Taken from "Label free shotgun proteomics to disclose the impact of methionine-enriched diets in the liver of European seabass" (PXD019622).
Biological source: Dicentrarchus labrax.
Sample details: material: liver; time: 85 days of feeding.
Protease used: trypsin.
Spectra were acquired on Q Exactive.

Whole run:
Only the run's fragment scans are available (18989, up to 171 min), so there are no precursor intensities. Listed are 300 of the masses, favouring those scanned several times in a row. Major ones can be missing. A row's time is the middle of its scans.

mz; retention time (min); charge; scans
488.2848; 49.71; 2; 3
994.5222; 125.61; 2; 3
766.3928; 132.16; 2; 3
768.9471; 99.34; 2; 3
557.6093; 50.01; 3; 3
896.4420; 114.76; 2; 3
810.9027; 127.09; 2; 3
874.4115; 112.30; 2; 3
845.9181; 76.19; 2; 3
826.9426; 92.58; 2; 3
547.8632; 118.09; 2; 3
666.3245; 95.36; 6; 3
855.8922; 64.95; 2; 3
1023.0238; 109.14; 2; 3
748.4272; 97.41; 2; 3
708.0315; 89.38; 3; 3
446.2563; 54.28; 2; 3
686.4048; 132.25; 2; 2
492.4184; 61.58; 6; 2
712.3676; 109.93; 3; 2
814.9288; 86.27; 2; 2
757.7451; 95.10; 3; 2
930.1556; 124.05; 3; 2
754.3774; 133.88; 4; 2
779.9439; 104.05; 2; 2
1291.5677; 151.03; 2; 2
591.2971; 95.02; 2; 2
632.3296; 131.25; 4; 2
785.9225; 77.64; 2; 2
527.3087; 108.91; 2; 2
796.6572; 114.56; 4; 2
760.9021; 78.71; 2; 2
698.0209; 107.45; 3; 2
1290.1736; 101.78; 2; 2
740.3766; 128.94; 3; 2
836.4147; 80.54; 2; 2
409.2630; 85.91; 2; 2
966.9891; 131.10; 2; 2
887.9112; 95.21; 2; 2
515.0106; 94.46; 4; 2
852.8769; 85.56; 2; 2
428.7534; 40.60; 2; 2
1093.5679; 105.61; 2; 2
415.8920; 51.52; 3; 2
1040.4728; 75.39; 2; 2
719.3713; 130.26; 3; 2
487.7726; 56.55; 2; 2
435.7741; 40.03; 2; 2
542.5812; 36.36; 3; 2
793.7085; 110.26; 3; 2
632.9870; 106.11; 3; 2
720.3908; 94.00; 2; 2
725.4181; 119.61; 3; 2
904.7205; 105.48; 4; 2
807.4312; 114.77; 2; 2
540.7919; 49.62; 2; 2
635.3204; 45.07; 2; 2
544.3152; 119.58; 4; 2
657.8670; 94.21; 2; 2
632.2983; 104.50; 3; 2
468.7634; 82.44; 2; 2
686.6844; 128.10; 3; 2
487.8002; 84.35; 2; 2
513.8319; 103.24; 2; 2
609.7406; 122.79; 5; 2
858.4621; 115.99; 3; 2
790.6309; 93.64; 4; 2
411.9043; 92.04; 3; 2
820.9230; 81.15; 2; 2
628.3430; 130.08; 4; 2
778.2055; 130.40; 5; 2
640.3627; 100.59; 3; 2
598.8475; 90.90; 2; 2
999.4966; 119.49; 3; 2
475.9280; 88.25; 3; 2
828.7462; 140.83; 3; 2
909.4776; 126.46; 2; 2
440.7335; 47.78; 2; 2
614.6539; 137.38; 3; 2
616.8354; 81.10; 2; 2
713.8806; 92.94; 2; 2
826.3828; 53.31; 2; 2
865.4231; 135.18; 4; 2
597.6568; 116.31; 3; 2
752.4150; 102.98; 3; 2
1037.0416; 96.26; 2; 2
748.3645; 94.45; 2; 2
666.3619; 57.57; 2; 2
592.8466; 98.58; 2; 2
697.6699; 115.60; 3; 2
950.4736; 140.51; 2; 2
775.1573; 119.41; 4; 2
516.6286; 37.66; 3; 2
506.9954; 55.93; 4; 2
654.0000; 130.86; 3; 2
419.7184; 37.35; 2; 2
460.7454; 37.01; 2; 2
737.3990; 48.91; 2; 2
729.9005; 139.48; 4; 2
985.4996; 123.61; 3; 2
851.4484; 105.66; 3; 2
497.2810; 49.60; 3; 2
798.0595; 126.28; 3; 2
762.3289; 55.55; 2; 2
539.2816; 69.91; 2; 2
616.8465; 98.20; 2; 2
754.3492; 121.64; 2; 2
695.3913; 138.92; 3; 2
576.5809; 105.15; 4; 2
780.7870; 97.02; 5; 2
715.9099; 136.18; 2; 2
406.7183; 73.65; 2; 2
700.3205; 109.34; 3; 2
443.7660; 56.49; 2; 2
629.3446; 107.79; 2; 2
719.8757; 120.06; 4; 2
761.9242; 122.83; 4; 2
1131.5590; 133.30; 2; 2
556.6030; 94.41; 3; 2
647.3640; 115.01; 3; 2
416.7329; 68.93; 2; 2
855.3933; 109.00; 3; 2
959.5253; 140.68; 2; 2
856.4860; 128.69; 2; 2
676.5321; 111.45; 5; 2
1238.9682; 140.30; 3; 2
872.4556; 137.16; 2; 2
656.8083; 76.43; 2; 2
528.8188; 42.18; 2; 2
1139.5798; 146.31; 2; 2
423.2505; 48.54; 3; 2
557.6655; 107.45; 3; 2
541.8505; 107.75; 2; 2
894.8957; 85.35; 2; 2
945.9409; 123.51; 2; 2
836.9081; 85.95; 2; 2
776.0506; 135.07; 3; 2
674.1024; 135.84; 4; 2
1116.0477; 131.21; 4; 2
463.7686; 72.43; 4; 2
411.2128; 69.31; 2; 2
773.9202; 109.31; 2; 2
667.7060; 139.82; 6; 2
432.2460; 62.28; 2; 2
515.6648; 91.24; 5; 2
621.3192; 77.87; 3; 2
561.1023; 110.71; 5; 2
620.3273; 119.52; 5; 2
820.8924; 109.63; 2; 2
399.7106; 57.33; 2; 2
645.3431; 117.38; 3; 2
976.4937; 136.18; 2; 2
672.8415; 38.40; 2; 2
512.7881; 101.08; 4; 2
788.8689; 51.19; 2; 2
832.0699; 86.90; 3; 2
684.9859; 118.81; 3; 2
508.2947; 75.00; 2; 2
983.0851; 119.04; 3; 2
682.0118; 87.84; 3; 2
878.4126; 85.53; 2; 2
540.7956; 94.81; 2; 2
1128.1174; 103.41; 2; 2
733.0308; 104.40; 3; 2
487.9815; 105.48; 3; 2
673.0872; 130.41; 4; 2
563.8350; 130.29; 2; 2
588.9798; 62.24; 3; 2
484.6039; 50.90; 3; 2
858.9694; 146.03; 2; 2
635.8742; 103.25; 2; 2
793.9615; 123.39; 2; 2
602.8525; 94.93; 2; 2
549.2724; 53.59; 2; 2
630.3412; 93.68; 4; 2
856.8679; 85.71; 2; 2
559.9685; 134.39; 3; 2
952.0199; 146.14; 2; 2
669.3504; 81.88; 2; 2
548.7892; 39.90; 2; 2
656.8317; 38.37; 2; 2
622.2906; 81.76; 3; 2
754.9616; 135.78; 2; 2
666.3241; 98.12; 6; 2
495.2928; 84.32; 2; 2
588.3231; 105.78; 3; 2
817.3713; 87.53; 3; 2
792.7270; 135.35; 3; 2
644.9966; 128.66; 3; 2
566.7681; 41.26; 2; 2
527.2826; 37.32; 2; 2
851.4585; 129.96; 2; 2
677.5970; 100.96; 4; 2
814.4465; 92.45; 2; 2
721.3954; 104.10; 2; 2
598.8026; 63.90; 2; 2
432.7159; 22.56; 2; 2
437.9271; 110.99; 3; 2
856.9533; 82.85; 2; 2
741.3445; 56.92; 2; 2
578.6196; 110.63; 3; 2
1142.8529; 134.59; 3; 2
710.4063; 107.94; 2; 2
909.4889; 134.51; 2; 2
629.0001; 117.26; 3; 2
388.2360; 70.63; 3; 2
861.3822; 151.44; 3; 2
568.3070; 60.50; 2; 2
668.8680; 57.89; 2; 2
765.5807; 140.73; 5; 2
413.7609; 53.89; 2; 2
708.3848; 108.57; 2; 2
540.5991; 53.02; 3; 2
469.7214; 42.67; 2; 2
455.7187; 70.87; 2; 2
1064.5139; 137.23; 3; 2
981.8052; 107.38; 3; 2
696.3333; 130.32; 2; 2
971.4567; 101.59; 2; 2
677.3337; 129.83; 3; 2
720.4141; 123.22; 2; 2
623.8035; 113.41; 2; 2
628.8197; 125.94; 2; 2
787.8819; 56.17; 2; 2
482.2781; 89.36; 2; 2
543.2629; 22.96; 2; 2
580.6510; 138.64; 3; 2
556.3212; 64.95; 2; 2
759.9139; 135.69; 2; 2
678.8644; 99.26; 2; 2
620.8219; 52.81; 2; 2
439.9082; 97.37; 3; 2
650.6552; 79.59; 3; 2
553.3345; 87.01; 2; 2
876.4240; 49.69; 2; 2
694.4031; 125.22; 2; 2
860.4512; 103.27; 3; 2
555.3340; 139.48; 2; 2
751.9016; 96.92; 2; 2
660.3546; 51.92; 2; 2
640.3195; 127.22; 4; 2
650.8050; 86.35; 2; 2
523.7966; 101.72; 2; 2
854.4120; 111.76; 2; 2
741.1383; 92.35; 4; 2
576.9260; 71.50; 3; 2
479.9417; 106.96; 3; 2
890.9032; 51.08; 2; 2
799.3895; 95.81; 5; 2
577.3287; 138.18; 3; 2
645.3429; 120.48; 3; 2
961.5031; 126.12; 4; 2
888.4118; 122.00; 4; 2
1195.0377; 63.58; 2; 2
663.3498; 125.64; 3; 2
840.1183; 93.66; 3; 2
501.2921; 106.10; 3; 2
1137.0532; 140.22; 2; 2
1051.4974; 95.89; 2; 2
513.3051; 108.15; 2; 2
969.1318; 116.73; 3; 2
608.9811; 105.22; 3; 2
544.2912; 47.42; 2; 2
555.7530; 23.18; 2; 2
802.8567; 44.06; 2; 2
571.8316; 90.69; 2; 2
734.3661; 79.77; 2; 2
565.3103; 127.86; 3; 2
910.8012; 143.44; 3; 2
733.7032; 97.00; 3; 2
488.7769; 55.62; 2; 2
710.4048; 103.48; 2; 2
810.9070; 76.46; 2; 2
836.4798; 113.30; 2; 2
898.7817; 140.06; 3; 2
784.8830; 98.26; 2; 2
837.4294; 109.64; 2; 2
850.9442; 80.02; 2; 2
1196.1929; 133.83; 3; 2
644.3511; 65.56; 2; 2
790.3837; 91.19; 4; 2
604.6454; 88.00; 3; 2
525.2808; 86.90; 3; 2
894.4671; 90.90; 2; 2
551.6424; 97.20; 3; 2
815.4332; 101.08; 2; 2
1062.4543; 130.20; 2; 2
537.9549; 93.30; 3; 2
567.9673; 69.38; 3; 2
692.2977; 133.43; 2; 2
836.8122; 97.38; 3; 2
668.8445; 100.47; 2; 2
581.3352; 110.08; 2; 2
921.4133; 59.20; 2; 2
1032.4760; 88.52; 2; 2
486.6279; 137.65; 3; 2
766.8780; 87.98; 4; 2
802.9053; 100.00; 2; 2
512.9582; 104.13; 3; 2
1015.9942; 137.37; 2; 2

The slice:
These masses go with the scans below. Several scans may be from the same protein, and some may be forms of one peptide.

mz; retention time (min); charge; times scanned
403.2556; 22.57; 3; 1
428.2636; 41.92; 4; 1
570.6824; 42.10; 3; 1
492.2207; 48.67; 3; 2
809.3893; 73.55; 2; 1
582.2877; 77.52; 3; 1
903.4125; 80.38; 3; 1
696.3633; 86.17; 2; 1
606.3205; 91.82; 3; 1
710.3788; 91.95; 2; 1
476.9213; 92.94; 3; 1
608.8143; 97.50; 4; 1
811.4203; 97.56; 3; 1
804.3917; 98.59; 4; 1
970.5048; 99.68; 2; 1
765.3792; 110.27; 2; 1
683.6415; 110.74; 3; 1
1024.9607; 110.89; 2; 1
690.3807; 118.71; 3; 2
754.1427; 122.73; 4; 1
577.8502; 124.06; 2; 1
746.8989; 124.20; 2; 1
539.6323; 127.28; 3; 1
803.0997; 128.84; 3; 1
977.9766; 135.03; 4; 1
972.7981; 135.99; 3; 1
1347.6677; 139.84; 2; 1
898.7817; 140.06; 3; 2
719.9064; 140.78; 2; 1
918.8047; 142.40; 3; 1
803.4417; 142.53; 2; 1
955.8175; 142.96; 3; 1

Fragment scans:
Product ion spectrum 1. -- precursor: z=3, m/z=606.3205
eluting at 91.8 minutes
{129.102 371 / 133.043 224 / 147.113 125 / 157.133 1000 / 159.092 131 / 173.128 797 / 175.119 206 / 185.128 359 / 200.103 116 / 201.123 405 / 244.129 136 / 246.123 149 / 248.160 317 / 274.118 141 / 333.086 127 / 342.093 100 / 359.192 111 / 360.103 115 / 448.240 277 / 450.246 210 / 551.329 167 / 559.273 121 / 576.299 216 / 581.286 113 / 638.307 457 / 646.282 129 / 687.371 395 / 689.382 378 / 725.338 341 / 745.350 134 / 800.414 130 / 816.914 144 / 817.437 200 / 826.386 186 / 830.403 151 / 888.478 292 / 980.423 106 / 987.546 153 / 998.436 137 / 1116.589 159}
Ion assignments:
- y1-H2O+, 129.102
- y1+, 147.113
- a2+, 157.133
- Imm-W, 159.092
- LS-CO internal, 173.128
- b2+, 185.128
- AQ internal, 200.103
- LS internal, 201.123
- DK internal, 244.129
- SW-CO internal, 246.123
- y2+, 248.160
- SW internal, 274.118
- y3-H2O+, 359.192
- y4+, 448.240
- y5-NH3+, 559.273
- y5+, 576.299
- y6+, 689.382
- y7-NH3+, 800.414
- y14++, 816.914
- y7+, 817.437
- b7+, 830.403
- y8+, 888.478
- y9+, 987.546
- y10+, 1116.589
Possible identities:
#1 ALSWDKEVAQLQAETK (confidence 0.99)
From: NADH dehydrogenase [ubiquinone] 1 beta subcomplex subunit 9 (ndufb9, A0A8C4NWD4)

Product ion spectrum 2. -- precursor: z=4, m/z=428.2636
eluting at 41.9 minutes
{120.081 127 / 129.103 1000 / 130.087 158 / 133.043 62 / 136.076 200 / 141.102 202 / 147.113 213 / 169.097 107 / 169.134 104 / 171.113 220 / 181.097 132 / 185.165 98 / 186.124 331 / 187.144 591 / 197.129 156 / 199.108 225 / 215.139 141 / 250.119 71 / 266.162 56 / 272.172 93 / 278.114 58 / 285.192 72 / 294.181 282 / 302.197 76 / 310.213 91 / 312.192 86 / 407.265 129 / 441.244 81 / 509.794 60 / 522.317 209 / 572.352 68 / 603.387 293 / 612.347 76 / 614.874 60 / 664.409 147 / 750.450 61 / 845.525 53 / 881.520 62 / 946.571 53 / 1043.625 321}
Ion assignments:
- Imm-F, 120.081
- y1-H2O+, 129.103
- y1-NH3+, 130.087
- a2+, 141.102
- y1+, 147.113
- b2+, 169.097
- VGK internal, 285.192
- y2+, 294.181
- y5++, 302.197
- PVL internal, 310.213
- PTI internal, 312.192
- y3+, 407.265
- KPTN internal, 441.244
- y9++, 522.317
- y5+, 603.387
- y11++, 614.874
- y12++, 664.409
- y7+, 845.525
- y8+, 946.571
- y9+, 1043.625
Possible identities:
#1 APTIVGKPTNKPVLFK (confidence 0.99)
From: Dolichyl-diphosphooligosaccharide--protein glycosyltransferase 48 kDa subunit (A0A8C4GMC9)

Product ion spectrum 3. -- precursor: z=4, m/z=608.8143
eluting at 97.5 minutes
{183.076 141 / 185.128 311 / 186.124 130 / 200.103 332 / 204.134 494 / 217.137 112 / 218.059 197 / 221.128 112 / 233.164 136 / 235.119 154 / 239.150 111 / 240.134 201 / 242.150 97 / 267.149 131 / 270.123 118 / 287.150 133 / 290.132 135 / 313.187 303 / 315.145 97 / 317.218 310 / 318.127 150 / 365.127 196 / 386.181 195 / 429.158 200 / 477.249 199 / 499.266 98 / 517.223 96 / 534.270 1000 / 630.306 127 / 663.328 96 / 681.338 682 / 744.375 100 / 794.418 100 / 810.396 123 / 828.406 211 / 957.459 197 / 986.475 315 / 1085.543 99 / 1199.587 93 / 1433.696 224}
Ion assignments:
- b2+, 185.128
- y2-H2O+, 186.124
- AQ internal, 200.103
- y2+, 204.134
- GC(cam) internal, 218.059
- PH internal, 235.119
- IQ internal, 242.150
- QW-CO internal, 287.150
- WM-CO internal, 290.132
- b3+, 313.187
- QW internal, 315.145
- y3+, 317.218
- WM internal, 318.127
- FGC(cam) internal, 365.127
- AQW internal, 386.181
- y4+, 477.249
- b4+, 499.266
- AQWM internal, 517.223
- y5+, 534.270
- b5+, 630.306
- y6+, 681.338
- y7+, 828.406
- y9+, 986.475
- y10+, 1085.543
- y11+, 1199.587
- y13+, 1433.696
Possible identities:
#1 IAQWMIQKPHNVGTFFGC(cam)IGK (confidence 0.99)
From: Adenosine kinase (A0A8C4DC40)

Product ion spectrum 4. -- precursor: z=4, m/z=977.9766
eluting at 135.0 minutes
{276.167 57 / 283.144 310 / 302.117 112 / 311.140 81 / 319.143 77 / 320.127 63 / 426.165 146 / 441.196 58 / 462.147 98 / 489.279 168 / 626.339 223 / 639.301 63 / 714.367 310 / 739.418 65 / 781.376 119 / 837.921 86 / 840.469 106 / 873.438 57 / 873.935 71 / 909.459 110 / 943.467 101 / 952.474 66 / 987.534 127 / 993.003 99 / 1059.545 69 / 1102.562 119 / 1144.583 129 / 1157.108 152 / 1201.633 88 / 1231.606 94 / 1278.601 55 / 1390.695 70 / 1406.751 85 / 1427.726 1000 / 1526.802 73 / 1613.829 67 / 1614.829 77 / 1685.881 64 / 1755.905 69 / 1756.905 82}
Ion assignments:
- b3-H2O+, 302.117
- b3+, 320.127
- PVED internal, 441.196
- b4-H2O+, 462.147
- y5+, 489.279
- y6+, 626.339
- y13++, 714.367
- y7+, 739.418
- y8+, 840.469
- y9+, 987.534
- y10+, 1102.562
- y11+, 1231.606
- y13+, 1427.726
- y14+, 1526.802
- y15+, 1613.829
- y15+ 13C, 1614.829
- y17+, 1755.905
- y17+ 13C, 1756.905
Possible identities:
#1 TMSC(cam)PPTGISEEELSHIGNIAASVPVEDFTIHGGLSR (confidence 0.90)
From: 2-oxoglutarate dehydrogenase complex component E1 (OGDH, A0A8P4FZA4)

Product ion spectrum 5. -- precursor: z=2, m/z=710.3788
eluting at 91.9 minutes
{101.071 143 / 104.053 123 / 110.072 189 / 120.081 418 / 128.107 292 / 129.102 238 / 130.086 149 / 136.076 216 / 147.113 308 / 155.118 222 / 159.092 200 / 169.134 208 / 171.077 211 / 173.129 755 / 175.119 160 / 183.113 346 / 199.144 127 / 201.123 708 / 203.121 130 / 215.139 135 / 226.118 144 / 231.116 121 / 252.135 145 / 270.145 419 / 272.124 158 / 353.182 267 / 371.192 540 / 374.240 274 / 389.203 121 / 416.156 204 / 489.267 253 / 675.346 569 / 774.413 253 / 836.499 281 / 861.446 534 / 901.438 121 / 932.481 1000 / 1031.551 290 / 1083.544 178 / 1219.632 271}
Ion assignments:
- y1-H2O+, 129.102
- y1-NH3+, 130.086
- y1+, 147.113
- Imm-W, 159.092
- a2+, 173.129
- b2-H2O+, 183.113
- b2+, 201.123
- b3-H2O+, 270.145
- b4-H2O+, 371.192
- y3+, 374.240
- b4+, 389.203
- WDN internal, 416.156
- y4+, 489.267
- y5+, 675.346
- y6+, 774.413
- y7+, 861.446
- y8+, 932.481
- y9+, 1031.551
- y11+, 1219.632
Possible identities:
#1 VTSTVASVWDNIK (confidence 0.99)
From: Neutral alpha-glucosidase AB (ganabb, A0A8P4GE01)

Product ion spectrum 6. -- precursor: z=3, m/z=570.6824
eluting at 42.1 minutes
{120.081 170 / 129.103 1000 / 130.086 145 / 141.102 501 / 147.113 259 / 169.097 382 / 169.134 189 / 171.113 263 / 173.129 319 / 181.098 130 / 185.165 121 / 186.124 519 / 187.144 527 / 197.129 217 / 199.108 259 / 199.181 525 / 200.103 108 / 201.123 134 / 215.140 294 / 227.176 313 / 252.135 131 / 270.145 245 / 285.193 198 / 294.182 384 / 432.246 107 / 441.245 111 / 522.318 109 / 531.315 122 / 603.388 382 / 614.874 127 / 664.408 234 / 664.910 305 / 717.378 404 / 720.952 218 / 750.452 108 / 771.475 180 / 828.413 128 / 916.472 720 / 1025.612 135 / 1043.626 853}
Same neutral mass as scan 2, in a different charge state and at about the same time. The peaks in common include scan 2's b2+, y1+, y2+, y5+, y9+, y9++, y11++ and y12++.
Ion assignments:
- Imm-F, 120.081
- y1-H2O+, 129.103
- y1-NH3+, 130.086
- a2+, 141.102
- y1+, 147.113
- b2+, 169.097
- b3-H2O+, 252.135
- b3+, 270.145
- VGK internal, 285.193
- y2+, 294.182
- KPTN internal, 441.245
- y9++, 522.318
- y5+, 603.388
- y11++, 614.874
- y12++, 664.408
- y12++ 13C, 664.910
- y13++, 720.952
- y14++, 771.475
- y9-H2O+, 1025.612
- y9+, 1043.626
Possible identities:
#1 APTIVGKPTNKPVLFK (confidence 0.99)
From: Dolichyl-diphosphooligosaccharide--protein glycosyltransferase 48 kDa subunit (A0A8C4GMC9)

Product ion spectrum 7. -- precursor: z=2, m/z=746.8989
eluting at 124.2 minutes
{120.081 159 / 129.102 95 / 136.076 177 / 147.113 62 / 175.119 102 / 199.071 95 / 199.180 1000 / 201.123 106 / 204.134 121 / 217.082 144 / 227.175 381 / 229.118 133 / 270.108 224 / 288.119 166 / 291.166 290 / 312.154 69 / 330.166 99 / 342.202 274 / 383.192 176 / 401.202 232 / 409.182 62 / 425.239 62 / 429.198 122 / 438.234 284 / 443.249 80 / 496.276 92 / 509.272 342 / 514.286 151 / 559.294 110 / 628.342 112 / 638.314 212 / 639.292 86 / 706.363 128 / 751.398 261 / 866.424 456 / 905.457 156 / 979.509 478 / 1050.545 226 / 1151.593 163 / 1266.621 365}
Ion assignments:
- Imm-F, 120.081
- y1-H2O+, 129.102
- y1+, 147.113
- DT-H2O internal, 199.071
- a2+, 199.180
- LD-CO internal, 201.123
- y2+, 204.134
- DT internal, 217.082
- b2+, 227.175
- LD internal, 229.118
- DTA-H2O internal, 270.108
- DTA internal, 288.119
- y3+, 291.166
- LDT-H2O internal, 312.154
- LDT internal, 330.166
- b3+, 342.202
- LDTA internal, 401.202
- b4-H2O+, 425.239
- DLEA internal, 429.198
- y4+, 438.234
- b4+, 443.249
- b5-H2O+, 496.276
- y5+, 509.272
- b5+, 514.286
- y6+, 638.314
- y7+, 751.398
- y8+, 866.424
- y9+, 979.509
- y10+, 1050.545
- y11+, 1151.593
- y12+, 1266.621
Possible identities:
#1 LLDTALDLEAFSGK (confidence 0.99)
From: 2-oxoglutarate dehydrogenase complex component E1 (OGDH, A0A8P4FZA4)

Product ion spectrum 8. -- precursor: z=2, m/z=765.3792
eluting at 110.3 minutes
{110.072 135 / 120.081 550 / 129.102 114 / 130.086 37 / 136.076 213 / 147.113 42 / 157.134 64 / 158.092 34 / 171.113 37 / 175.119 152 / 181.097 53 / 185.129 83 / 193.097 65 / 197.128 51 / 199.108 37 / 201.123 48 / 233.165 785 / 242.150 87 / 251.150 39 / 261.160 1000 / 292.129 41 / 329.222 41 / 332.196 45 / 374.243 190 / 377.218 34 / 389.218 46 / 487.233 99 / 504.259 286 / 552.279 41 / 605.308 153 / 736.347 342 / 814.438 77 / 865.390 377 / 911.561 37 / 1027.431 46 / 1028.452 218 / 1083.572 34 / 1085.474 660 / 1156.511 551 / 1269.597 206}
Ion assignments:
- Imm-F, 120.081
- Imm-Y, 136.076
- LA-CO internal, 157.134
- y1-NH3+, 158.092
- TP-CO internal, 171.113
- y1+, 175.119
- TP-H2O internal, 181.097
- LA internal, 185.129
- TP internal, 199.108
- a2+, 233.165
- LAG internal, 242.150
- b2+, 261.160
- AGY internal, 292.129
- FLA internal, 332.196
- b3+, 374.243
- FLAG internal, 389.218
- y4-NH3+, 487.233
- y4+, 504.259
- y5+, 605.308
- y6+, 736.347
- y7+, 865.390
- y8+, 1028.452
- y9+, 1085.474
- y10+, 1156.511
- y11+, 1269.597
Possible identities:
#1 LFLAGYEMTPTMR (confidence 0.99)
From: a variant or close relative of VPS26, retromer complex component B (A0A8P4GUD3)

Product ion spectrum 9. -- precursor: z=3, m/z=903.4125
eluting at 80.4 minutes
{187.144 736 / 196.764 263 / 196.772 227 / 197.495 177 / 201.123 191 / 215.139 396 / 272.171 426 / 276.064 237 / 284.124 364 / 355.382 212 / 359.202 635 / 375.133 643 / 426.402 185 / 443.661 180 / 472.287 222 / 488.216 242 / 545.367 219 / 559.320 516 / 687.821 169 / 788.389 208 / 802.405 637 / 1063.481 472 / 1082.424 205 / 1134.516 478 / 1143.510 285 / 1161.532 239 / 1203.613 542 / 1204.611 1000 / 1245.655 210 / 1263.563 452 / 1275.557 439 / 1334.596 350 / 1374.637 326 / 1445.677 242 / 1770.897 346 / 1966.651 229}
Ion assignments:
- a2+, 187.144
- SI internal, 201.123
- b2+, 215.139
- y2+, 272.171
- y3+, 359.202
- y4+, 472.287
- y5+, 559.320
- b12++, 687.821
- y7+, 802.405
- y9+, 1063.481
- y10+, 1134.516
- b10-H2O+, 1143.510
- b10+, 1161.532
- y11+, 1263.563
- b11+, 1275.557
- y12+, 1334.596
- b12+, 1374.637
- b13+, 1445.677
Possible identities:
#1 TIVEATHMYDNVAEAC(cam)TNESISPR (confidence 0.99)
From: Rho GTPase-activating protein 35 (arhgap35a, A0A8C4GEF6)

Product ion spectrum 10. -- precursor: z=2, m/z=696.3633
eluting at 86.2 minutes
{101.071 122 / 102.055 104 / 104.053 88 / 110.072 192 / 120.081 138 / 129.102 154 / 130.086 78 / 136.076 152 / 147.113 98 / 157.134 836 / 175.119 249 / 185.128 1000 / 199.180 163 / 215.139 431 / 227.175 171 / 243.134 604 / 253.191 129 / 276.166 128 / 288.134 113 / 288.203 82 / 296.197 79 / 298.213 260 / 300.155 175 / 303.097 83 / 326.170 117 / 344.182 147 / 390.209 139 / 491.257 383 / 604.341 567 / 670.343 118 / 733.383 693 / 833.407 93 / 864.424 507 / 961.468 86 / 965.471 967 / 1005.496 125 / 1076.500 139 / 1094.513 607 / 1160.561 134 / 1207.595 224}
Ion assignments:
- Imm-E, 102.055
- Imm-M, 104.053
- a2+, 157.134
- y1+, 175.119
- b2+, 185.128
- LL-CO internal, 199.180
- LT internal, 215.139
- LL internal, 227.175
- LE internal, 243.134
- y2+, 276.166
- b3+, 298.213
- LET-H2O internal, 326.170
- LET internal, 344.182
- y3+, 390.209
- y4+, 491.257
- y5+, 604.341
- y6+, 733.383
- y7+, 864.424
- y8+, 965.471
- y9-H2O+, 1076.500
- y9+, 1094.513
- y10+, 1207.595
Possible identities:
#1 ALLETMELTNTR (confidence 0.99)
From: Neutral alpha-glucosidase AB (ganabb, A0A8P4GE01)

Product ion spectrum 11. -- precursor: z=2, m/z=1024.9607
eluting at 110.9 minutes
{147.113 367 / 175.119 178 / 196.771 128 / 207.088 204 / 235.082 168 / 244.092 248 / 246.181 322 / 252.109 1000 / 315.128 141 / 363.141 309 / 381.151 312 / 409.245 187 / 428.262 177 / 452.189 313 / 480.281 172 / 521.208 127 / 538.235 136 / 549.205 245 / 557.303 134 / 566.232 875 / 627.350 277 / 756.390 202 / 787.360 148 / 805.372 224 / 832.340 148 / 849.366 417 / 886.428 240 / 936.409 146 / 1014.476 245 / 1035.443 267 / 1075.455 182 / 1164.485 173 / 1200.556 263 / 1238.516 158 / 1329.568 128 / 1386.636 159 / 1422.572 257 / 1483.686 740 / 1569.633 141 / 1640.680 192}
Ion assignments:
- y1+, 147.113
- b2-NH3+, 235.082
- NE internal, 244.092
- y2+, 246.181
- b2+, 252.109
- NEA internal, 315.128
- b3-H2O+, 363.141
- b3+, 381.151
- y3+, 409.245
- b4+, 452.189
- y4+, 480.281
- a5+, 538.235
- b5-NH3+, 549.205
- b5+, 566.232
- y5+, 627.350
- y6+, 756.390
- b7-NH3+, 832.340
- b7+, 849.366
- y8+, 1014.476
- b8+, 1035.443
- b9+, 1164.485
- y9+, 1200.556
- y10+, 1386.636
- b11+, 1422.572
- y11+, 1483.686
- b12+, 1569.633
- b13+, 1640.680
Possible identities:
#1 HNEANPWWEEEFAYVK (confidence 0.99)
From: C2 domain-containing protein (LOC127376367, A0A8P4G7M7)

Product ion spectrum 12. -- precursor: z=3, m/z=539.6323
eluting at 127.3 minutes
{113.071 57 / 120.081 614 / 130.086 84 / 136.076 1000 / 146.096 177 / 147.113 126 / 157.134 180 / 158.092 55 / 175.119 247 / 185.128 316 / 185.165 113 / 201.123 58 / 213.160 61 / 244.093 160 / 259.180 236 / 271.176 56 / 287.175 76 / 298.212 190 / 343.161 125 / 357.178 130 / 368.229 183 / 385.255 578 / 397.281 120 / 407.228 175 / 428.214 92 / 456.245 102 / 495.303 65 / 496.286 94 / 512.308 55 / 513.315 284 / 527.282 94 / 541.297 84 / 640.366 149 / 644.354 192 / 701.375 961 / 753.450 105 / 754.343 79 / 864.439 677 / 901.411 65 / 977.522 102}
Ion assignments:
- Imm-Y, 136.076
- a2+, 157.134
- y1-NH3+, 158.092
- y1+, 175.119
- b2+, 185.128
- IV-CO internal, 185.165
- IV internal, 213.160
- DQ internal, 244.093
- y2-NH3+, 271.176
- b3+, 298.212
- VDQ internal, 343.161
- DQL internal, 357.178
- y3-NH3+, 368.229
- y3+, 385.255
- b4+, 397.281
- IVDQ internal, 456.245
- y4-H2O+, 495.303
- y4-NH3+, 496.286
- b5+, 512.308
- y4+, 513.315
- b6+, 640.366
- y5+, 644.354
- y6+, 701.375
- b7+, 753.450
- y7+, 864.439
- y8+, 977.522
Possible identities:
#1 LAIVDQLYGMQPLR (confidence 0.99)
From: Asparagine synthetase [glutamine-hydrolyzing] (asns, A0A8C4IA93)

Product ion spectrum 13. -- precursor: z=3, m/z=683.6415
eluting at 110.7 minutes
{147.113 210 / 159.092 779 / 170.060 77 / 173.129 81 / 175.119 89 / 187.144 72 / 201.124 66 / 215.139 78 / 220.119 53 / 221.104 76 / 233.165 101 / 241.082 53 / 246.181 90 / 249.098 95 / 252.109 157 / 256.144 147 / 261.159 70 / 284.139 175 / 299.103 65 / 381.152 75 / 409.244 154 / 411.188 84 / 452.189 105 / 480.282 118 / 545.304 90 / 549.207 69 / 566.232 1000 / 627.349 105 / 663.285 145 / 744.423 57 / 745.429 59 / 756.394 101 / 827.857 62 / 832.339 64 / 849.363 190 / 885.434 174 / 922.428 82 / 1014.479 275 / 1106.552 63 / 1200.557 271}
The same neutral mass as scan 11, at another charge and at about the same time. The peaks in common include that scan's y1+, y2+, y3+, y4+, y5+, y6+, y8+ and y9+.
Ion assignments:
- y1+, 147.113
- Imm-W, 159.092
- y2+, 246.181
- b2+, 252.109
- PW-CO internal, 256.144
- PW internal, 284.139
- b3+, 381.152
- y3+, 409.244
- b4+, 452.189
- y4+, 480.282
- b5-NH3+, 549.207
- b5+, 566.232
- y5+, 627.349
- b6+, 663.285
- y6+, 756.394
- b7-NH3+, 832.339
- b7+, 849.363
- y7+, 885.434
- y8+, 1014.479
- y9+, 1200.557
Possible identities:
#1 HNEANPWWEEEFAYVK (confidence 0.99)
From: C2 domain-containing protein (LOC127376367, A0A8P4G7M7)

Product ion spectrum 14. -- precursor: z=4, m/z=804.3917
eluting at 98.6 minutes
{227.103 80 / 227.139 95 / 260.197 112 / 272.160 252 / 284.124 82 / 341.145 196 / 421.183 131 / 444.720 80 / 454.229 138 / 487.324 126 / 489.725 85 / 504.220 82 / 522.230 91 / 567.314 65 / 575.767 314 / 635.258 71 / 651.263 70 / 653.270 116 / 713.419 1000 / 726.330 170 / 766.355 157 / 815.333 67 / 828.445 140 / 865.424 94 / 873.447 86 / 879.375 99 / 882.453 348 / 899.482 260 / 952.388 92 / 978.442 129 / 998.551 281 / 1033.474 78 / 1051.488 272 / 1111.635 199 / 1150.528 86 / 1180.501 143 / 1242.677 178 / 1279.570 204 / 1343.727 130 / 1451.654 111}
Ion assignments:
- PE internal, 227.103
- y2+, 260.197
- b3+, 272.160
- PGE internal, 284.124
- PEN internal, 341.145
- PGEH internal, 421.183
- b8++, 444.720
- PENL internal, 454.229
- y4+, 487.324
- PGEHT internal, 522.230
- PENLL internal, 567.314
- b10++, 575.767
- PGEHTM internal, 653.270
- y6+, 713.419
- b13++, 726.330
- y7+, 828.445
- y16-H2O++, 873.447
- y16++, 882.453
- y8+, 899.482
- y9+, 998.551
- y10+, 1111.635
- b10+, 1150.528
- y11+, 1242.677
- y12+, 1343.727
- b13+, 1451.654
Possible identities:
#1 TAVIDHHNFDVSDPGEHTMIVADPENLLK (confidence 0.90)
From: Dolichyl-diphosphooligosaccharide--protein glycosyltransferase 48 kDa subunit (A0A8C4GMC9)

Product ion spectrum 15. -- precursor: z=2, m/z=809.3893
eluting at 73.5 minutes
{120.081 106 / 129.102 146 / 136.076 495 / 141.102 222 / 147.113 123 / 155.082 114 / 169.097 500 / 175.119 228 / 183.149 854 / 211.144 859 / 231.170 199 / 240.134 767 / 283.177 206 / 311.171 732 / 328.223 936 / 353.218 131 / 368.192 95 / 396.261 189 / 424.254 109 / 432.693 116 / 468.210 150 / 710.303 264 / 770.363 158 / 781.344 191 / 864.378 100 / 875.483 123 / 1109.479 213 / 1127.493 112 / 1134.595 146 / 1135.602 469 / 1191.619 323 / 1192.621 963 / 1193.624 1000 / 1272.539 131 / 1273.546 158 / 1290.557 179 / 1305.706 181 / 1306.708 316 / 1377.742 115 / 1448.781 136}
Ion assignments:
- Imm-Y, 136.076
- y2+, 231.170
- y3+, 328.223
- b8-H2O++, 432.693
- b9-H2O++, 468.210
- b6+, 710.303
- b7+, 781.344
- b8-H2O+, 864.378
- b11-H2O+, 1109.479
- b11+, 1127.493
- b12-H2O+, 1272.539
- b12-H2O+ 13C, 1273.546
- b12+, 1290.557
Possible identities:
#1 HNQC(cam)GIATASSYPLV (confidence 0.90)
From: Cathepsin L.1 (ctsl.1, A0A8P4GA89)

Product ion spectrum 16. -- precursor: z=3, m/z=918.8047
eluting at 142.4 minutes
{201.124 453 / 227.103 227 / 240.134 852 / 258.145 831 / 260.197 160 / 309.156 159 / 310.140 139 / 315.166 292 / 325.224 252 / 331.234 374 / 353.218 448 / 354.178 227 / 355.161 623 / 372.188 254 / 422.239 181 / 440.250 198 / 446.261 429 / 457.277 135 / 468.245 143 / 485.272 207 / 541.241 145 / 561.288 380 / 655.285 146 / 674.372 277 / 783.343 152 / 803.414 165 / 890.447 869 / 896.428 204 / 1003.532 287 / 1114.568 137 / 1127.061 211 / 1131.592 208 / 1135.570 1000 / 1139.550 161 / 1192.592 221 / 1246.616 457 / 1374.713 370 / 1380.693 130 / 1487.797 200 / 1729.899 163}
Ion assignments:
- IS internal, 201.124
- PE internal, 227.103
- b3-H2O+, 240.134
- b3+, 258.145
- y2+, 260.197
- SLN internal, 315.166
- y3+, 331.234
- b4-H2O+, 353.218
- PEQ internal, 355.161
- KDQ internal, 372.188
- y4+, 446.261
- a5+, 457.277
- b5-NH3+, 468.245
- b5+, 485.272
- PEQW internal, 541.241
- y5+, 561.288
- PEQWN internal, 655.285
- y6+, 674.372
- PEQWNQ internal, 783.343
- y7+, 803.414
- y8+, 890.447
- y9+, 1003.532
- y10-NH3+, 1114.568
- y19-NH3++, 1127.061
- y10+, 1131.592
- y19++, 1135.570
- b10+, 1139.550
- y20++, 1192.592
- y11+, 1246.616
- y12+, 1374.713
- b12+, 1380.693
- y13+, 1487.797
- y15+, 1729.899
Possible identities:
#1 GISLNPEQWNQLKDQISEIDDAIK (confidence 0.99)
From: Activated RNA polymerase II transcriptional coactivator p15 (sub1b, A0A8C4IDM1)

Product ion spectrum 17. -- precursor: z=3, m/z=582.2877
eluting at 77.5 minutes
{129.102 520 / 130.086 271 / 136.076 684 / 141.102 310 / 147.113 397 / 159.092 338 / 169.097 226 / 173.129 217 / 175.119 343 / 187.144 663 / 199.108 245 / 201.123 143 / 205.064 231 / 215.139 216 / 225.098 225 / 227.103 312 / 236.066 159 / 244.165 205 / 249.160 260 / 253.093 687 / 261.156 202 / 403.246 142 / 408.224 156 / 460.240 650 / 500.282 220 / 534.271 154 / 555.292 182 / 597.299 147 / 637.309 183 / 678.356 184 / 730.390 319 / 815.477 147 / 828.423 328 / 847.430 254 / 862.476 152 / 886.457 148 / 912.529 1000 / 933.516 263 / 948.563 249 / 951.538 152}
Ion assignments:
- y1-H2O+, 129.102
- y1-NH3+, 130.086
- a2+, 141.102
- y1+, 147.113
- Imm-W, 159.092
- b2+, 169.097
- y4+, 460.240
- b5+, 597.299
Possible identities:
#1 APEWLLDHWHPSEK (confidence 0.90)
From: NADH dehydrogenase [ubiquinone] 1 beta subcomplex subunit 9 (ndufb9, A0A8C4NWD4)

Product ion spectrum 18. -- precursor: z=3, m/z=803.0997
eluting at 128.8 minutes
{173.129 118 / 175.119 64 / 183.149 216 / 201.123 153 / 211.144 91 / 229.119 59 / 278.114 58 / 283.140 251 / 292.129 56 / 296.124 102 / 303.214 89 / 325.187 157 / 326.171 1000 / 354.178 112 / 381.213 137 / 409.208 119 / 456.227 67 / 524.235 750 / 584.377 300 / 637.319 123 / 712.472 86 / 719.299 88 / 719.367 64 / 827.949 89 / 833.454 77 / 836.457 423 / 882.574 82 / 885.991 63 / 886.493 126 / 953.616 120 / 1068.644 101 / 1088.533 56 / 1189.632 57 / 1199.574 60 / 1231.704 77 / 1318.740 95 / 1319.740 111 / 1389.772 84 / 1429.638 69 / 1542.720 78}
Ion assignments:
- PI-CO internal, 183.149
- ID-CO internal, 201.123
- PI internal, 211.144
- ID internal, 229.119
- b3-H2O+, 278.114
- PGQ internal, 283.140
- b3+, 296.124
- PLN internal, 325.187
- PID internal, 326.171
- PGQA internal, 354.178
- a4+, 381.213
- b4+, 409.208
- b5+, 524.235
- y5+, 584.377
- b6+, 637.319
- y6+, 712.472
- b7-NH3+, 719.367
- y16-NH3++, 827.949
- y16++, 836.457
- y8+, 882.574
- y17++, 885.991
- y17++ 13C, 886.493
- y9+, 953.616
- y10+, 1068.644
- y11+, 1231.704
- y12+, 1318.740
- y12+ 13C, 1319.740
- y13+, 1389.772
Possible identities:
#1 (pyro)-QSPIDIVPGQASYDAGLKPLNLK (confidence 0.99)
From: Carbonic anhydrase (A0A8C4HQX5)

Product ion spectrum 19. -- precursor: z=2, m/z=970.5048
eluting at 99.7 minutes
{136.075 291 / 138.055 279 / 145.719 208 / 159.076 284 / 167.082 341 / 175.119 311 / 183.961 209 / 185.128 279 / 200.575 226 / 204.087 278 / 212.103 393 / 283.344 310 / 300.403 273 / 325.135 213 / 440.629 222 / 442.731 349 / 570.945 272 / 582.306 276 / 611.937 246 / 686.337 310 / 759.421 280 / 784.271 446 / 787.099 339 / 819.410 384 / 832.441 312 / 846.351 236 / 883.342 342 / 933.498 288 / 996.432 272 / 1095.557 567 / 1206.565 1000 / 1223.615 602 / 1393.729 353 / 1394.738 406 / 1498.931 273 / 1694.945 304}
Ion assignments:
- Imm-Y, 136.075
- y1+, 175.119
- b2+, 185.128
- y7+, 819.410
- y9+, 1095.557
- y10+, 1223.615
- y12+, 1393.729
- y12+ 13C, 1394.738
Possible identities:
#1 IAQSFGLQYLSSGHYLR (confidence 0.90)
From: GTP:AMP phosphotransferase AK3, mitochondrial (AK3, A0A8C4IMU6)

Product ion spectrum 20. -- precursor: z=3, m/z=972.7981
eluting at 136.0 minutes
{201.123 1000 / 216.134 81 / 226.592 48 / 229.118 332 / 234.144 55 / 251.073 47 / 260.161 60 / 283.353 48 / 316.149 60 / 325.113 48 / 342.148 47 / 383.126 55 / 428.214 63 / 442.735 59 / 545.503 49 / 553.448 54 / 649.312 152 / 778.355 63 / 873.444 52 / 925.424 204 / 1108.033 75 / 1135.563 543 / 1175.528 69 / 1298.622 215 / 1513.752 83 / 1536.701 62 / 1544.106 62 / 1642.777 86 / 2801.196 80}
Ion assignments: no ion series assigned
Possible identities: unidentified

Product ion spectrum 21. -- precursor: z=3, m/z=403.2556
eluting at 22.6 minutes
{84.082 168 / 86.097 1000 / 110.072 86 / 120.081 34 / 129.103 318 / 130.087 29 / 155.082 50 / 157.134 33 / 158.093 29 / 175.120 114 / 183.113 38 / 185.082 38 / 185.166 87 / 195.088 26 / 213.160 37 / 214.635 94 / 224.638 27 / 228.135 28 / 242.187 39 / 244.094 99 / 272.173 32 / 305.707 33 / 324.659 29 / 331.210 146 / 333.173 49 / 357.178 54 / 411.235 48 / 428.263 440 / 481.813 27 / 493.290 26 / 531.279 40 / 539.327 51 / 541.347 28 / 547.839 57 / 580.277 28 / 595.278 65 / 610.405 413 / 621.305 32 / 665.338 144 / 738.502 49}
Ion assignments:
- Imm-K-NH3, 84.082
- Imm-L/I, 86.097
- y1-NH3+, 158.093
- y1+, 175.120
- b2+, 228.135
- LK internal, 242.187
- NE internal, 244.094
- y2+, 272.173
- y5++, 305.707
- b3+, 357.178
- y8-H2O++, 481.813
- y9-NH3++, 539.327
- y9++, 547.839
- y5+, 610.405
- y6+, 738.502
Possible identities:
#1 INELKPLKPR (confidence 0.99)
From: Neutral alpha-glucosidase AB (ganabb, A0A8P4GE01)
Likely interfering peptide: KGHAVGDIPGVR/3 at m/z 402.56, with y3+ 331.210, y4+ 428.263, b5+ 493.290, y5+ 541.347, b7+ 665.338

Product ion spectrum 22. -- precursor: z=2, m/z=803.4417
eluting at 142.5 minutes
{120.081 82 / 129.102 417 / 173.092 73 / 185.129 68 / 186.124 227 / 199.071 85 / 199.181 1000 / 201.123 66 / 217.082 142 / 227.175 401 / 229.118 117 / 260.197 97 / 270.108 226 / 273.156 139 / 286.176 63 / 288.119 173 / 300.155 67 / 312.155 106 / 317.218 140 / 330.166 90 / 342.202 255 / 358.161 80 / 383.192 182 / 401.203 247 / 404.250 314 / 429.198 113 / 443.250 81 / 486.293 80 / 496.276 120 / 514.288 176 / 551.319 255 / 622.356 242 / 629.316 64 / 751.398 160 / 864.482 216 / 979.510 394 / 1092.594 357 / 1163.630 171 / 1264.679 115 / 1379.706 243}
Relative to scan 7, this peptide measures about 113.09 Da heavier. Recurring here: scan 7's b2+, b3+, b4+ and b5+. Shifted by that mass: that scan's y1+ to 260.197 (y2+ here), y2+ to 317.218 (y3+ here), y3+ to 404.250 (y4+ here), y4+ to 551.319 (y5+ here), y5+ to 622.356 (y6+ here).
Ion assignments:
- Imm-F, 120.081
- TA internal, 173.092
- AL internal, 185.129
- GK internal, 186.124
- DT-H2O internal, 199.071
- a2+, 199.181
- LD-CO internal, 201.123
- DT internal, 217.082
- b2+, 227.175
- LD internal, 229.118
- y2+, 260.197
- DTA-H2O internal, 270.108
- SGK internal, 273.156
- TAL internal, 286.176
- DTA internal, 288.119
- ALD internal, 300.155
- LDT-H2O internal, 312.155
- y3+, 317.218
- LDT internal, 330.166
- b3+, 342.202
- DLE internal, 358.161
- LDTA internal, 401.203
- y4+, 404.250
- DLEA internal, 429.198
- b4+, 443.250
- a5+, 486.293
- b5-H2O+, 496.276
- b5+, 514.288
- y5+, 551.319
- y6+, 622.356
- y7+, 751.398
- y8+, 864.482
- y9+, 979.510
- y10+, 1092.594
- y11+, 1163.630
- y12+, 1264.679
- y13+, 1379.706
Possible identities:
#1 LLDTALDLEAFSGKL (confidence 0.99)
From: 2-oxoglutarate dehydrogenase complex component E1 (OGDH, A0A8P4FZA4)

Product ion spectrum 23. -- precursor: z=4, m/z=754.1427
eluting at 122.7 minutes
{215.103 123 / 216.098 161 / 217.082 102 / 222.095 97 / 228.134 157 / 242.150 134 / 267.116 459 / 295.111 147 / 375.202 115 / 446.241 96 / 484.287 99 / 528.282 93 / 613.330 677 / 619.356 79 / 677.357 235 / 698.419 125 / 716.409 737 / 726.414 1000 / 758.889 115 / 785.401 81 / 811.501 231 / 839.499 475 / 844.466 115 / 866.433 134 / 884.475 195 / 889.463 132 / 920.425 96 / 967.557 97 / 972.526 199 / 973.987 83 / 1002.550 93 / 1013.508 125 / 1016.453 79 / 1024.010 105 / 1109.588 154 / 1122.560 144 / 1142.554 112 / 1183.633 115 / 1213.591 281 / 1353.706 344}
Ion assignments:
- DV internal, 215.103
- SQ internal, 216.098
- TD internal, 217.082
- IQ internal, 242.150
- b4+, 484.287
- b5+, 613.330
- y5+, 619.356
- y11++, 677.357
- a6+, 698.419
- y6+, 716.409
- b6+, 726.414
- y12++, 758.889
- a7+, 811.501
- b7+, 839.499
- y7+, 844.466
- y14++, 866.433
- b8+, 967.557
- y8+, 972.526
- y17++, 1024.010
- y9+, 1109.588
- b10+, 1183.633
- y11+, 1353.706
Possible identities:
#1 RDVIELIQTDVSQYPFHQQPPAYLR (confidence 0.99)
From: Lipase maturation factor (lmf2a, A0A8C4IKK0)
Likely interfering peptide: MYAEEGLWAFYK/2 at m/z 754.35, with b2+ 295.111, y4+ 528.282, y8+ 1013.508, y9+ 1142.554, y10+ 1213.591

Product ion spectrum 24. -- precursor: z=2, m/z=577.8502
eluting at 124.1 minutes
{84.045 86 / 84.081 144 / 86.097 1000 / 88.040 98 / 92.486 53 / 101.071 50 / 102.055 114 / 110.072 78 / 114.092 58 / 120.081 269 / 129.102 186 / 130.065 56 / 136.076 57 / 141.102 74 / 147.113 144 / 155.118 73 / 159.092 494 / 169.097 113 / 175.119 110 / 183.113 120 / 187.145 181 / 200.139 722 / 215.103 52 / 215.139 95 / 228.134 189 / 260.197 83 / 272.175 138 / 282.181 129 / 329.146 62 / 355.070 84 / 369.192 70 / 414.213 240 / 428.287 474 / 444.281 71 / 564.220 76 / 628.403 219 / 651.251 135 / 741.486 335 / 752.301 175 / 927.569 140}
Ion assignments: no ion series assigned
Possible identities: unassigned

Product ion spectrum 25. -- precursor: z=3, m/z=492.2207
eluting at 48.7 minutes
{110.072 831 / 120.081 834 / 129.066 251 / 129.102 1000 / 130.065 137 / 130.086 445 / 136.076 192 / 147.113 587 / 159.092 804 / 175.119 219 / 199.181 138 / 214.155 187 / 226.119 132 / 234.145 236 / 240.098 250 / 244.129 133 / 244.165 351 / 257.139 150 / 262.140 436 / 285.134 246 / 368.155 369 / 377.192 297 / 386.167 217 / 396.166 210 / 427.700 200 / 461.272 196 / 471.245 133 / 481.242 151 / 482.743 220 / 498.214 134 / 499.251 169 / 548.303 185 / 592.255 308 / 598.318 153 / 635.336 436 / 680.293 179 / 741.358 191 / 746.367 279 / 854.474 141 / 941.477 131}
Ion assignments:
- Imm-H, 110.072
- Imm-F, 120.081
- GA internal, 129.066
- y1-H2O+, 129.102
- y1-NH3+, 130.086
- y1+, 147.113
- Imm-W, 159.092
- y2-H2O+, 244.129
- FH-CO internal, 257.139
- y2+, 262.140
- FH internal, 285.134
- b3-NH3+, 396.166
- y6+, 592.255
- b5-NH3+, 680.293
Possible identities:
#1 QFHFHWGASDDK (confidence 0.90)
From: Carbonic anhydrase (A0A8C4HQX5)

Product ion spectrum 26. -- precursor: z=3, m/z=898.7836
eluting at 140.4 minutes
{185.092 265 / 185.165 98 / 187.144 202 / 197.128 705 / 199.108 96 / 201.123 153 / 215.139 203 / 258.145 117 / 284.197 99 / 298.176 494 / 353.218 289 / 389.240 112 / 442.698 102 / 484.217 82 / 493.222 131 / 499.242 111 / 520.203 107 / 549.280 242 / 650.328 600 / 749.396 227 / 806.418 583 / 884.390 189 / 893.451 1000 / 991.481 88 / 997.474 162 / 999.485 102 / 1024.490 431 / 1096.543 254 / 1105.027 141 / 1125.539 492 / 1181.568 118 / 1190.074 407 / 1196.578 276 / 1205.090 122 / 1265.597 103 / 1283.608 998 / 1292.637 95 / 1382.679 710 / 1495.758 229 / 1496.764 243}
Ion assignments:
- PS internal, 185.092
- a2+, 187.144
- b2-H2O+, 197.128
- TP internal, 199.108
- VT internal, 201.123
- b2+, 215.139
- VSA internal, 258.145
- b3-H2O+, 298.176
- PSYGD internal, 520.203
- y4+, 549.280
- y5+, 650.328
- y6+, 749.396
- y7+, 806.418
- y8+, 893.451
- y9+, 1024.490
- y10+, 1125.539
- y22++, 1190.074
- y11+, 1196.578
- y12-H2O+, 1265.597
- y12+, 1283.608
- y13+, 1382.679
- y14+, 1495.758
- y14+ 13C, 1496.764
Possible identities:
#1 LTTPSYGDLNHLVSATMSGVTTC(cam)LR (confidence 0.99)
From: Tubulin beta chain (tubb2b, A0A8P4FVI1)

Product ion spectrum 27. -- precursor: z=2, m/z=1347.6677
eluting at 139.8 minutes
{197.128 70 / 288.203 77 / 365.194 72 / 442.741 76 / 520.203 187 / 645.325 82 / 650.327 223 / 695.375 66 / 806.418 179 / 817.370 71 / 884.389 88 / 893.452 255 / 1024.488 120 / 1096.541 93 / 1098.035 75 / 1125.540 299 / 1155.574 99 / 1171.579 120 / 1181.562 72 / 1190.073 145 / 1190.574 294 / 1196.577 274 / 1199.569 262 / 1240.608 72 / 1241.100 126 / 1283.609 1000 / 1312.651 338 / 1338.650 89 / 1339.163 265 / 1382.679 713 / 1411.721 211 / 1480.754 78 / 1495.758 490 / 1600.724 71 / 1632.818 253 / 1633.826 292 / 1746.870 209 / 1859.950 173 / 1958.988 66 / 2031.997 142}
The same neutral mass as scan 26, in a different charge state. The peaks in common include scan 26's y8+, y9+, y10+, y11+, y12+, y13+, y14+ and y22++.
Ion assignments:
- b2-H2O+, 197.128
- y2+, 288.203
- LNH internal, 365.194
- PSYGD internal, 520.203
- b6-H2O+, 645.325
- y5+, 650.327
- y7+, 806.418
- b8-H2O+, 817.370
- y8+, 893.452
- y9+, 1024.488
- y20++, 1098.035
- y10+, 1125.540
- a11+, 1171.579
- b11-H2O+, 1181.562
- y22++, 1190.073
- y22++ 13C, 1190.574
- y11+, 1196.577
- b11+, 1199.569
- y23++, 1240.608
- y23++ 13C, 1241.100
- y12+, 1283.609
- b12+, 1312.651
- parent-H2O++, 1338.650
- parent-NH3++, 1339.163
- y13+, 1382.679
- b13+, 1411.721
- b14-H2O+, 1480.754
- y14+, 1495.758
- y15+, 1632.818
- y15+ 13C, 1633.826
- y16+, 1746.870
- y17+, 1859.950
- y19+, 2031.997
Possible identities:
#1 LTTPSYGDLNHLVSATMSGVTTC(cam)LR (confidence 0.99)
From: Tubulin beta chain (tubb2b, A0A8P4FVI1)

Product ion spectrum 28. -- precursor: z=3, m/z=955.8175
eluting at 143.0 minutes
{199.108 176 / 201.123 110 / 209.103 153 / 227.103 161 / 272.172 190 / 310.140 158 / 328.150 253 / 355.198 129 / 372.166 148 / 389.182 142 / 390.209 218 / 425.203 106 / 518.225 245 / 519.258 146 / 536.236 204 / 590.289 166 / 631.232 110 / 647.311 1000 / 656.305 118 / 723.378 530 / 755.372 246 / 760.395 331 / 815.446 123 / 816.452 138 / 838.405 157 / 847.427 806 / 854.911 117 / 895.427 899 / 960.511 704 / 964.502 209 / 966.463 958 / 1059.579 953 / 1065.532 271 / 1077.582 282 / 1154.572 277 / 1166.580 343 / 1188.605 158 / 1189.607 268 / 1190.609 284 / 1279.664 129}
Ion assignments:
- a2+, 199.108
- LS internal, 201.123
- b2+, 227.103
- PTE-H2O internal, 310.140
- PTE internal, 328.150
- y3+, 390.209
- b4+, 425.203
- y4+, 519.258
- b5-H2O+, 536.236
- y5+, 590.289
- y6+, 647.311
- y7+, 760.395
- y8+, 847.427
- y9+, 960.511
- b9+, 964.502
- y10+, 1059.579
- b10+, 1077.582
Possible identities:
#1 EPPTEPLSLLSQDENGVVLSLGAESQR (confidence 0.90)
From: Neutral alpha-glucosidase AB (ganabb, A0A8P4GE01)

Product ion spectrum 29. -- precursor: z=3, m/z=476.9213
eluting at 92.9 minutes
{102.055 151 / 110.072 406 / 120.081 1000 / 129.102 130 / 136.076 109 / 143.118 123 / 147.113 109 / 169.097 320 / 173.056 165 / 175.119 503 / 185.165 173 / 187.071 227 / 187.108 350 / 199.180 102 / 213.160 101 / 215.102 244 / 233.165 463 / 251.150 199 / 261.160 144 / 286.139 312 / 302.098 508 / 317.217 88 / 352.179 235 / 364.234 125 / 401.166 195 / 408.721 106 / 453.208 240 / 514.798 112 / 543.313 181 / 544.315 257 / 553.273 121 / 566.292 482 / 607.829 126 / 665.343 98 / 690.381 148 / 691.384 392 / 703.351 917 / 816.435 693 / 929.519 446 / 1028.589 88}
Ion assignments:
- Imm-E, 102.055
- Imm-H, 110.072
- Imm-Y, 136.076
- DG internal, 173.056
- y1+, 175.119
- VL-CO internal, 185.165
- GE internal, 187.071
- a2+, 187.108
- VL internal, 213.160
- b2+, 215.102
- LH internal, 251.150
- GEV internal, 286.139
- DGE internal, 302.098
- y5++, 352.179
- LLH internal, 364.234
- b4+, 401.166
- y6++, 408.721
- y3+, 453.208
- y8++, 514.798
- y4+, 566.292
- y10++, 607.829
- y11++, 665.343
- y5+, 703.351
- y6+, 816.435
- y7+, 929.519
- y8+, 1028.589
Possible identities:
#1 VDGEVLLHLYDR (confidence 0.99)
From: Asparagine synthetase [glutamine-hydrolyzing] (asns, A0A8C4IA93)

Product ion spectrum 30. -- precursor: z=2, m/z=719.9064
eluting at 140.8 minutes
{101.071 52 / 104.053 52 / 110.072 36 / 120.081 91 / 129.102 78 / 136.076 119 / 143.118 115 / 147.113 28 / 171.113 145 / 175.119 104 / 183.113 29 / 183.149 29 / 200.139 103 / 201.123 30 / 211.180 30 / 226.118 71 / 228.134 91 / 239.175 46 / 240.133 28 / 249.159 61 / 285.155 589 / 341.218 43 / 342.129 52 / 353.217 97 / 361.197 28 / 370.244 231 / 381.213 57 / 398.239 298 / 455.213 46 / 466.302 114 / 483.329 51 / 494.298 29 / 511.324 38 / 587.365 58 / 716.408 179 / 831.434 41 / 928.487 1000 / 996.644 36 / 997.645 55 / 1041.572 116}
Ion assignments:
- a2+, 143.118
- b2+, 171.113
- y1+, 175.119
- LN-CO internal, 200.139
- LN internal, 228.134
- b3+, 285.155
- LNL internal, 341.218
- PDE internal, 342.129
- y2+, 361.197
- a4+, 370.244
- b4-NH3+, 381.213
- b4+, 398.239
- IPDE internal, 455.213
- a5+, 483.329
- b5-NH3+, 494.298
- b5+, 511.324
- y4+, 587.365
- y5+, 716.408
- y6+, 831.434
- y7+, 928.487
- y8+, 1041.572
Possible identities:
#1 GLNLIPDEILWR (confidence 0.99)
From: Asparagine synthetase [glutamine-hydrolyzing] (asns, A0A8C4IA93)

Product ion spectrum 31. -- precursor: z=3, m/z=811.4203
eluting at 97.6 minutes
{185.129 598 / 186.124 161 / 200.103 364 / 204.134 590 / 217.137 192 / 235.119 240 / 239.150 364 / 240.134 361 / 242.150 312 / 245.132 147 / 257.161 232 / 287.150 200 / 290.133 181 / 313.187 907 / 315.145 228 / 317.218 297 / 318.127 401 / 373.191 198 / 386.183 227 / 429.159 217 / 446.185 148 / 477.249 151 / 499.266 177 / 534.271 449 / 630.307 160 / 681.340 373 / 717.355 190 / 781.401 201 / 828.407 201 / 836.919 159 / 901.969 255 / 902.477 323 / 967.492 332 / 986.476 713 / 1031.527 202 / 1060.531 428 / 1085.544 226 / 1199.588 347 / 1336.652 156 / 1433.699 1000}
Same neutral mass as scan 3, at another charge and at about the same time. The peaks in common include that scan's y4+, y5+, y6+, y7+, y9+, y10+, y11+ and y13+.
Ion assignments:
- b2+, 185.129
- y2-H2O+, 186.124
- AQ internal, 200.103
- y2+, 204.134
- MI-CO internal, 217.137
- PH internal, 235.119
- IQ internal, 242.150
- MI internal, 245.132
- QK internal, 257.161
- QW-CO internal, 287.150
- WM-CO internal, 290.133
- b3+, 313.187
- QW internal, 315.145
- y3+, 317.218
- WM internal, 318.127
- MIQ internal, 373.191
- AQW internal, 386.183
- QWM internal, 446.185
- y4+, 477.249
- b4+, 499.266
- y5+, 534.271
- b5+, 630.307
- y6+, 681.340
- y13++, 717.355
- y14++, 781.401
- y7+, 828.407
- y15-NH3++, 836.919
- y16++, 901.969
- y16++ 13C, 902.477
- y17++, 967.492
- y9+, 986.476
- y18++, 1060.531
- y10+, 1085.544
- y11+, 1199.588
- y12+, 1336.652
- y13+, 1433.699
Possible identities:
#1 IAQWMIQKPHNVGTFFGC(cam)IGK (confidence 0.99)
From: Adenosine kinase (A0A8C4DC40)

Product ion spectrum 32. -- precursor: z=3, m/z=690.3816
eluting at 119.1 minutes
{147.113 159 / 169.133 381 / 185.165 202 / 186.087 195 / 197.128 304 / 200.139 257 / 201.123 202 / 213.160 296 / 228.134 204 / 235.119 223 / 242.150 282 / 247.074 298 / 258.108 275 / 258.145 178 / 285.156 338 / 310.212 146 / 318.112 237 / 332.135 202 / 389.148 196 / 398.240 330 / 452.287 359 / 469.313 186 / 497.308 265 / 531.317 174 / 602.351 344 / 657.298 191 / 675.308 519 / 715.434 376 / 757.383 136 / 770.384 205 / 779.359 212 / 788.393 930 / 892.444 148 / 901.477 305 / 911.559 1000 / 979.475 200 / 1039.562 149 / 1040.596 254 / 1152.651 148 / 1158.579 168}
Ion assignments:
- y1+, 147.113
- PV-CO internal, 169.133
- VL-CO internal, 185.165
- PV internal, 197.128
- VL internal, 213.160
- b2+, 235.119
- LQ internal, 242.150
- QE internal, 258.108
- y2-H2O+, 258.145
- PVL internal, 310.212
- b3-H2O+, 332.135
- PVIAA internal, 452.287
- y5+, 531.317
- y6+, 602.351
- b6-H2O+, 657.298
- b6+, 675.308
- y7+, 715.434
- b7-H2O+, 770.384
- b7+, 788.393
- b8+, 901.477
- y9+, 911.559
- y10+, 1040.596
- b10+, 1158.579
Possible identities:
#1 HPDEPVLLQEPVIAALAEK (confidence 0.99)
From: alcohol dehydrogenase (NADP(+)) (akr1a1b, A0A8P4GBU0)

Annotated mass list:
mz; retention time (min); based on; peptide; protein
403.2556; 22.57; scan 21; INELKPLKPR; ganabb
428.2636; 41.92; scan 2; APTIVGKPTNKPVLFK; Dolichyl-diphosphooligosaccharide--protein glycosyltransferase 48 kDa subunit (A0A8C4GMC9)
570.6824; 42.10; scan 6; APTIVGKPTNKPVLFK; Dolichyl-diphosphooligosaccharide--protein glycosyltransferase 48 kDa subunit (A0A8C4GMC9)
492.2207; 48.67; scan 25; QFHFHWGASDDK; Carbonic anhydrase (A0A8C4HQX5)
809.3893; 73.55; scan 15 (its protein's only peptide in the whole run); HNQC(cam)GIATASSYPLV; ctsl.1 (rests on one peptide)
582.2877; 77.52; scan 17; APEWLLDHWHPSEK; ndufb9
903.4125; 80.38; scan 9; TIVEATHMYDNVAEAC(cam)TNESISPR; arhgap35a
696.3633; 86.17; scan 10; ALLETMELTNTR; ganabb
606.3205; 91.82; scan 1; ALSWDKEVAQLQAETK; ndufb9
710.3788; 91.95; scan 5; VTSTVASVWDNIK; ganabb
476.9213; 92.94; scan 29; VDGEVLLHLYDR; asns
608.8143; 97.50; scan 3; IAQWMIQKPHNVGTFFGC(cam)IGK; Adenosine kinase (A0A8C4DC40)
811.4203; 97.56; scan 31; IAQWMIQKPHNVGTFFGC(cam)IGK; Adenosine kinase (A0A8C4DC40)
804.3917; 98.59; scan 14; TAVIDHHNFDVSDPGEHTMIVADPENLLK; Dolichyl-diphosphooligosaccharide--protein glycosyltransferase 48 kDa subunit (A0A8C4GMC9)
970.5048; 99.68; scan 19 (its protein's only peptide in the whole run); IAQSFGLQYLSSGHYLR; AK3 (rests on one peptide)
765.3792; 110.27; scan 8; LFLAGYEMTPTMR; a variant or close relative of VPS26, retromer complex component B (A0A8P4GUD3)
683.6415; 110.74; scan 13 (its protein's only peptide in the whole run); HNEANPWWEEEFAYVK; C2 domain-containing protein (A0A8P4G7M7) (rests on one peptide)
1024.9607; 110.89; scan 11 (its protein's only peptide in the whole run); HNEANPWWEEEFAYVK; C2 domain-containing protein (A0A8P4G7M7) (rests on one peptide)
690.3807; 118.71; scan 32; HPDEPVLLQEPVIAALAEK; akr1a1b
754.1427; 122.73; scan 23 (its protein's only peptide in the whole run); RDVIELIQTDVSQYPFHQQPPAYLR; lmf2a (rests on one peptide)
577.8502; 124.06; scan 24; no label; -
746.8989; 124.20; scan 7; LLDTALDLEAFSGK; OGDH
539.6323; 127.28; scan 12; LAIVDQLYGMQPLR; asns
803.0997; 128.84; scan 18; (pyro)-QSPIDIVPGQASYDAGLKPLNLK; Carbonic anhydrase (A0A8C4HQX5)
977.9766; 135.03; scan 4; TMSC(cam)PPTGISEEELSHIGNIAASVPVEDFTIHGGLSR; OGDH
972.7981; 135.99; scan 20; no label; -
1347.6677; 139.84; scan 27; LTTPSYGDLNHLVSATMSGVTTC(cam)LR; tubb2b
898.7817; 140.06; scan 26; LTTPSYGDLNHLVSATMSGVTTC(cam)LR; tubb2b
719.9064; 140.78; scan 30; GLNLIPDEILWR; asns
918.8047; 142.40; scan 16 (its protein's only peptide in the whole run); GISLNPEQWNQLKDQISEIDDAIK; sub1b (rests on one peptide)
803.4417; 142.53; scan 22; LLDTALDLEAFSGKL; OGDH
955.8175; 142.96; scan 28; EPPTEPLSLLSQDENGVVLSLGAESQR; ganabb

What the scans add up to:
- Scans 1 and 17: 2 peptides of NADH dehydrogenase [ubiquinone] 1 beta subcomplex subunit 9 (ndufb9, A0A8C4NWD4). These scans cover residues 95-108 and 126-141 of its 174 residues.
- Scans 2, 6 and 14: 2 peptides of Dolichyl-diphosphooligosaccharide--protein glycosyltransferase 48 kDa subunit (A0A8C4GMC9). These scans cover residues 161-205 of its 463 residues.
- Scans 4, 7 and 22: 3 peptides of 2-oxoglutarate dehydrogenase complex component E1 (OGDH, A0A8P4FZA4). These scans cover residues 623-659 and 1030-1044 of its 1044 residues.
- Scans 5, 10, 21 and 28: 4 peptides of Neutral alpha-glucosidase AB (ganabb, A0A8P4GE01). These scans cover residues 61-72, 102-111, 121-147 and 191-203 of its 957 residues.
- Scans 12, 29 and 30: 3 peptides of Asparagine synthetase [glutamine-hydrolyzing] (asns, A0A8C4IA93). These scans cover residues 50-63, 96-107 and 454-465 of its 561 residues.
- Scans 18 and 25: 2 peptides of Carbonic anhydrase (A0A8C4HQX5). These scans cover residues 29-51 and 93-104 of its 261 residues.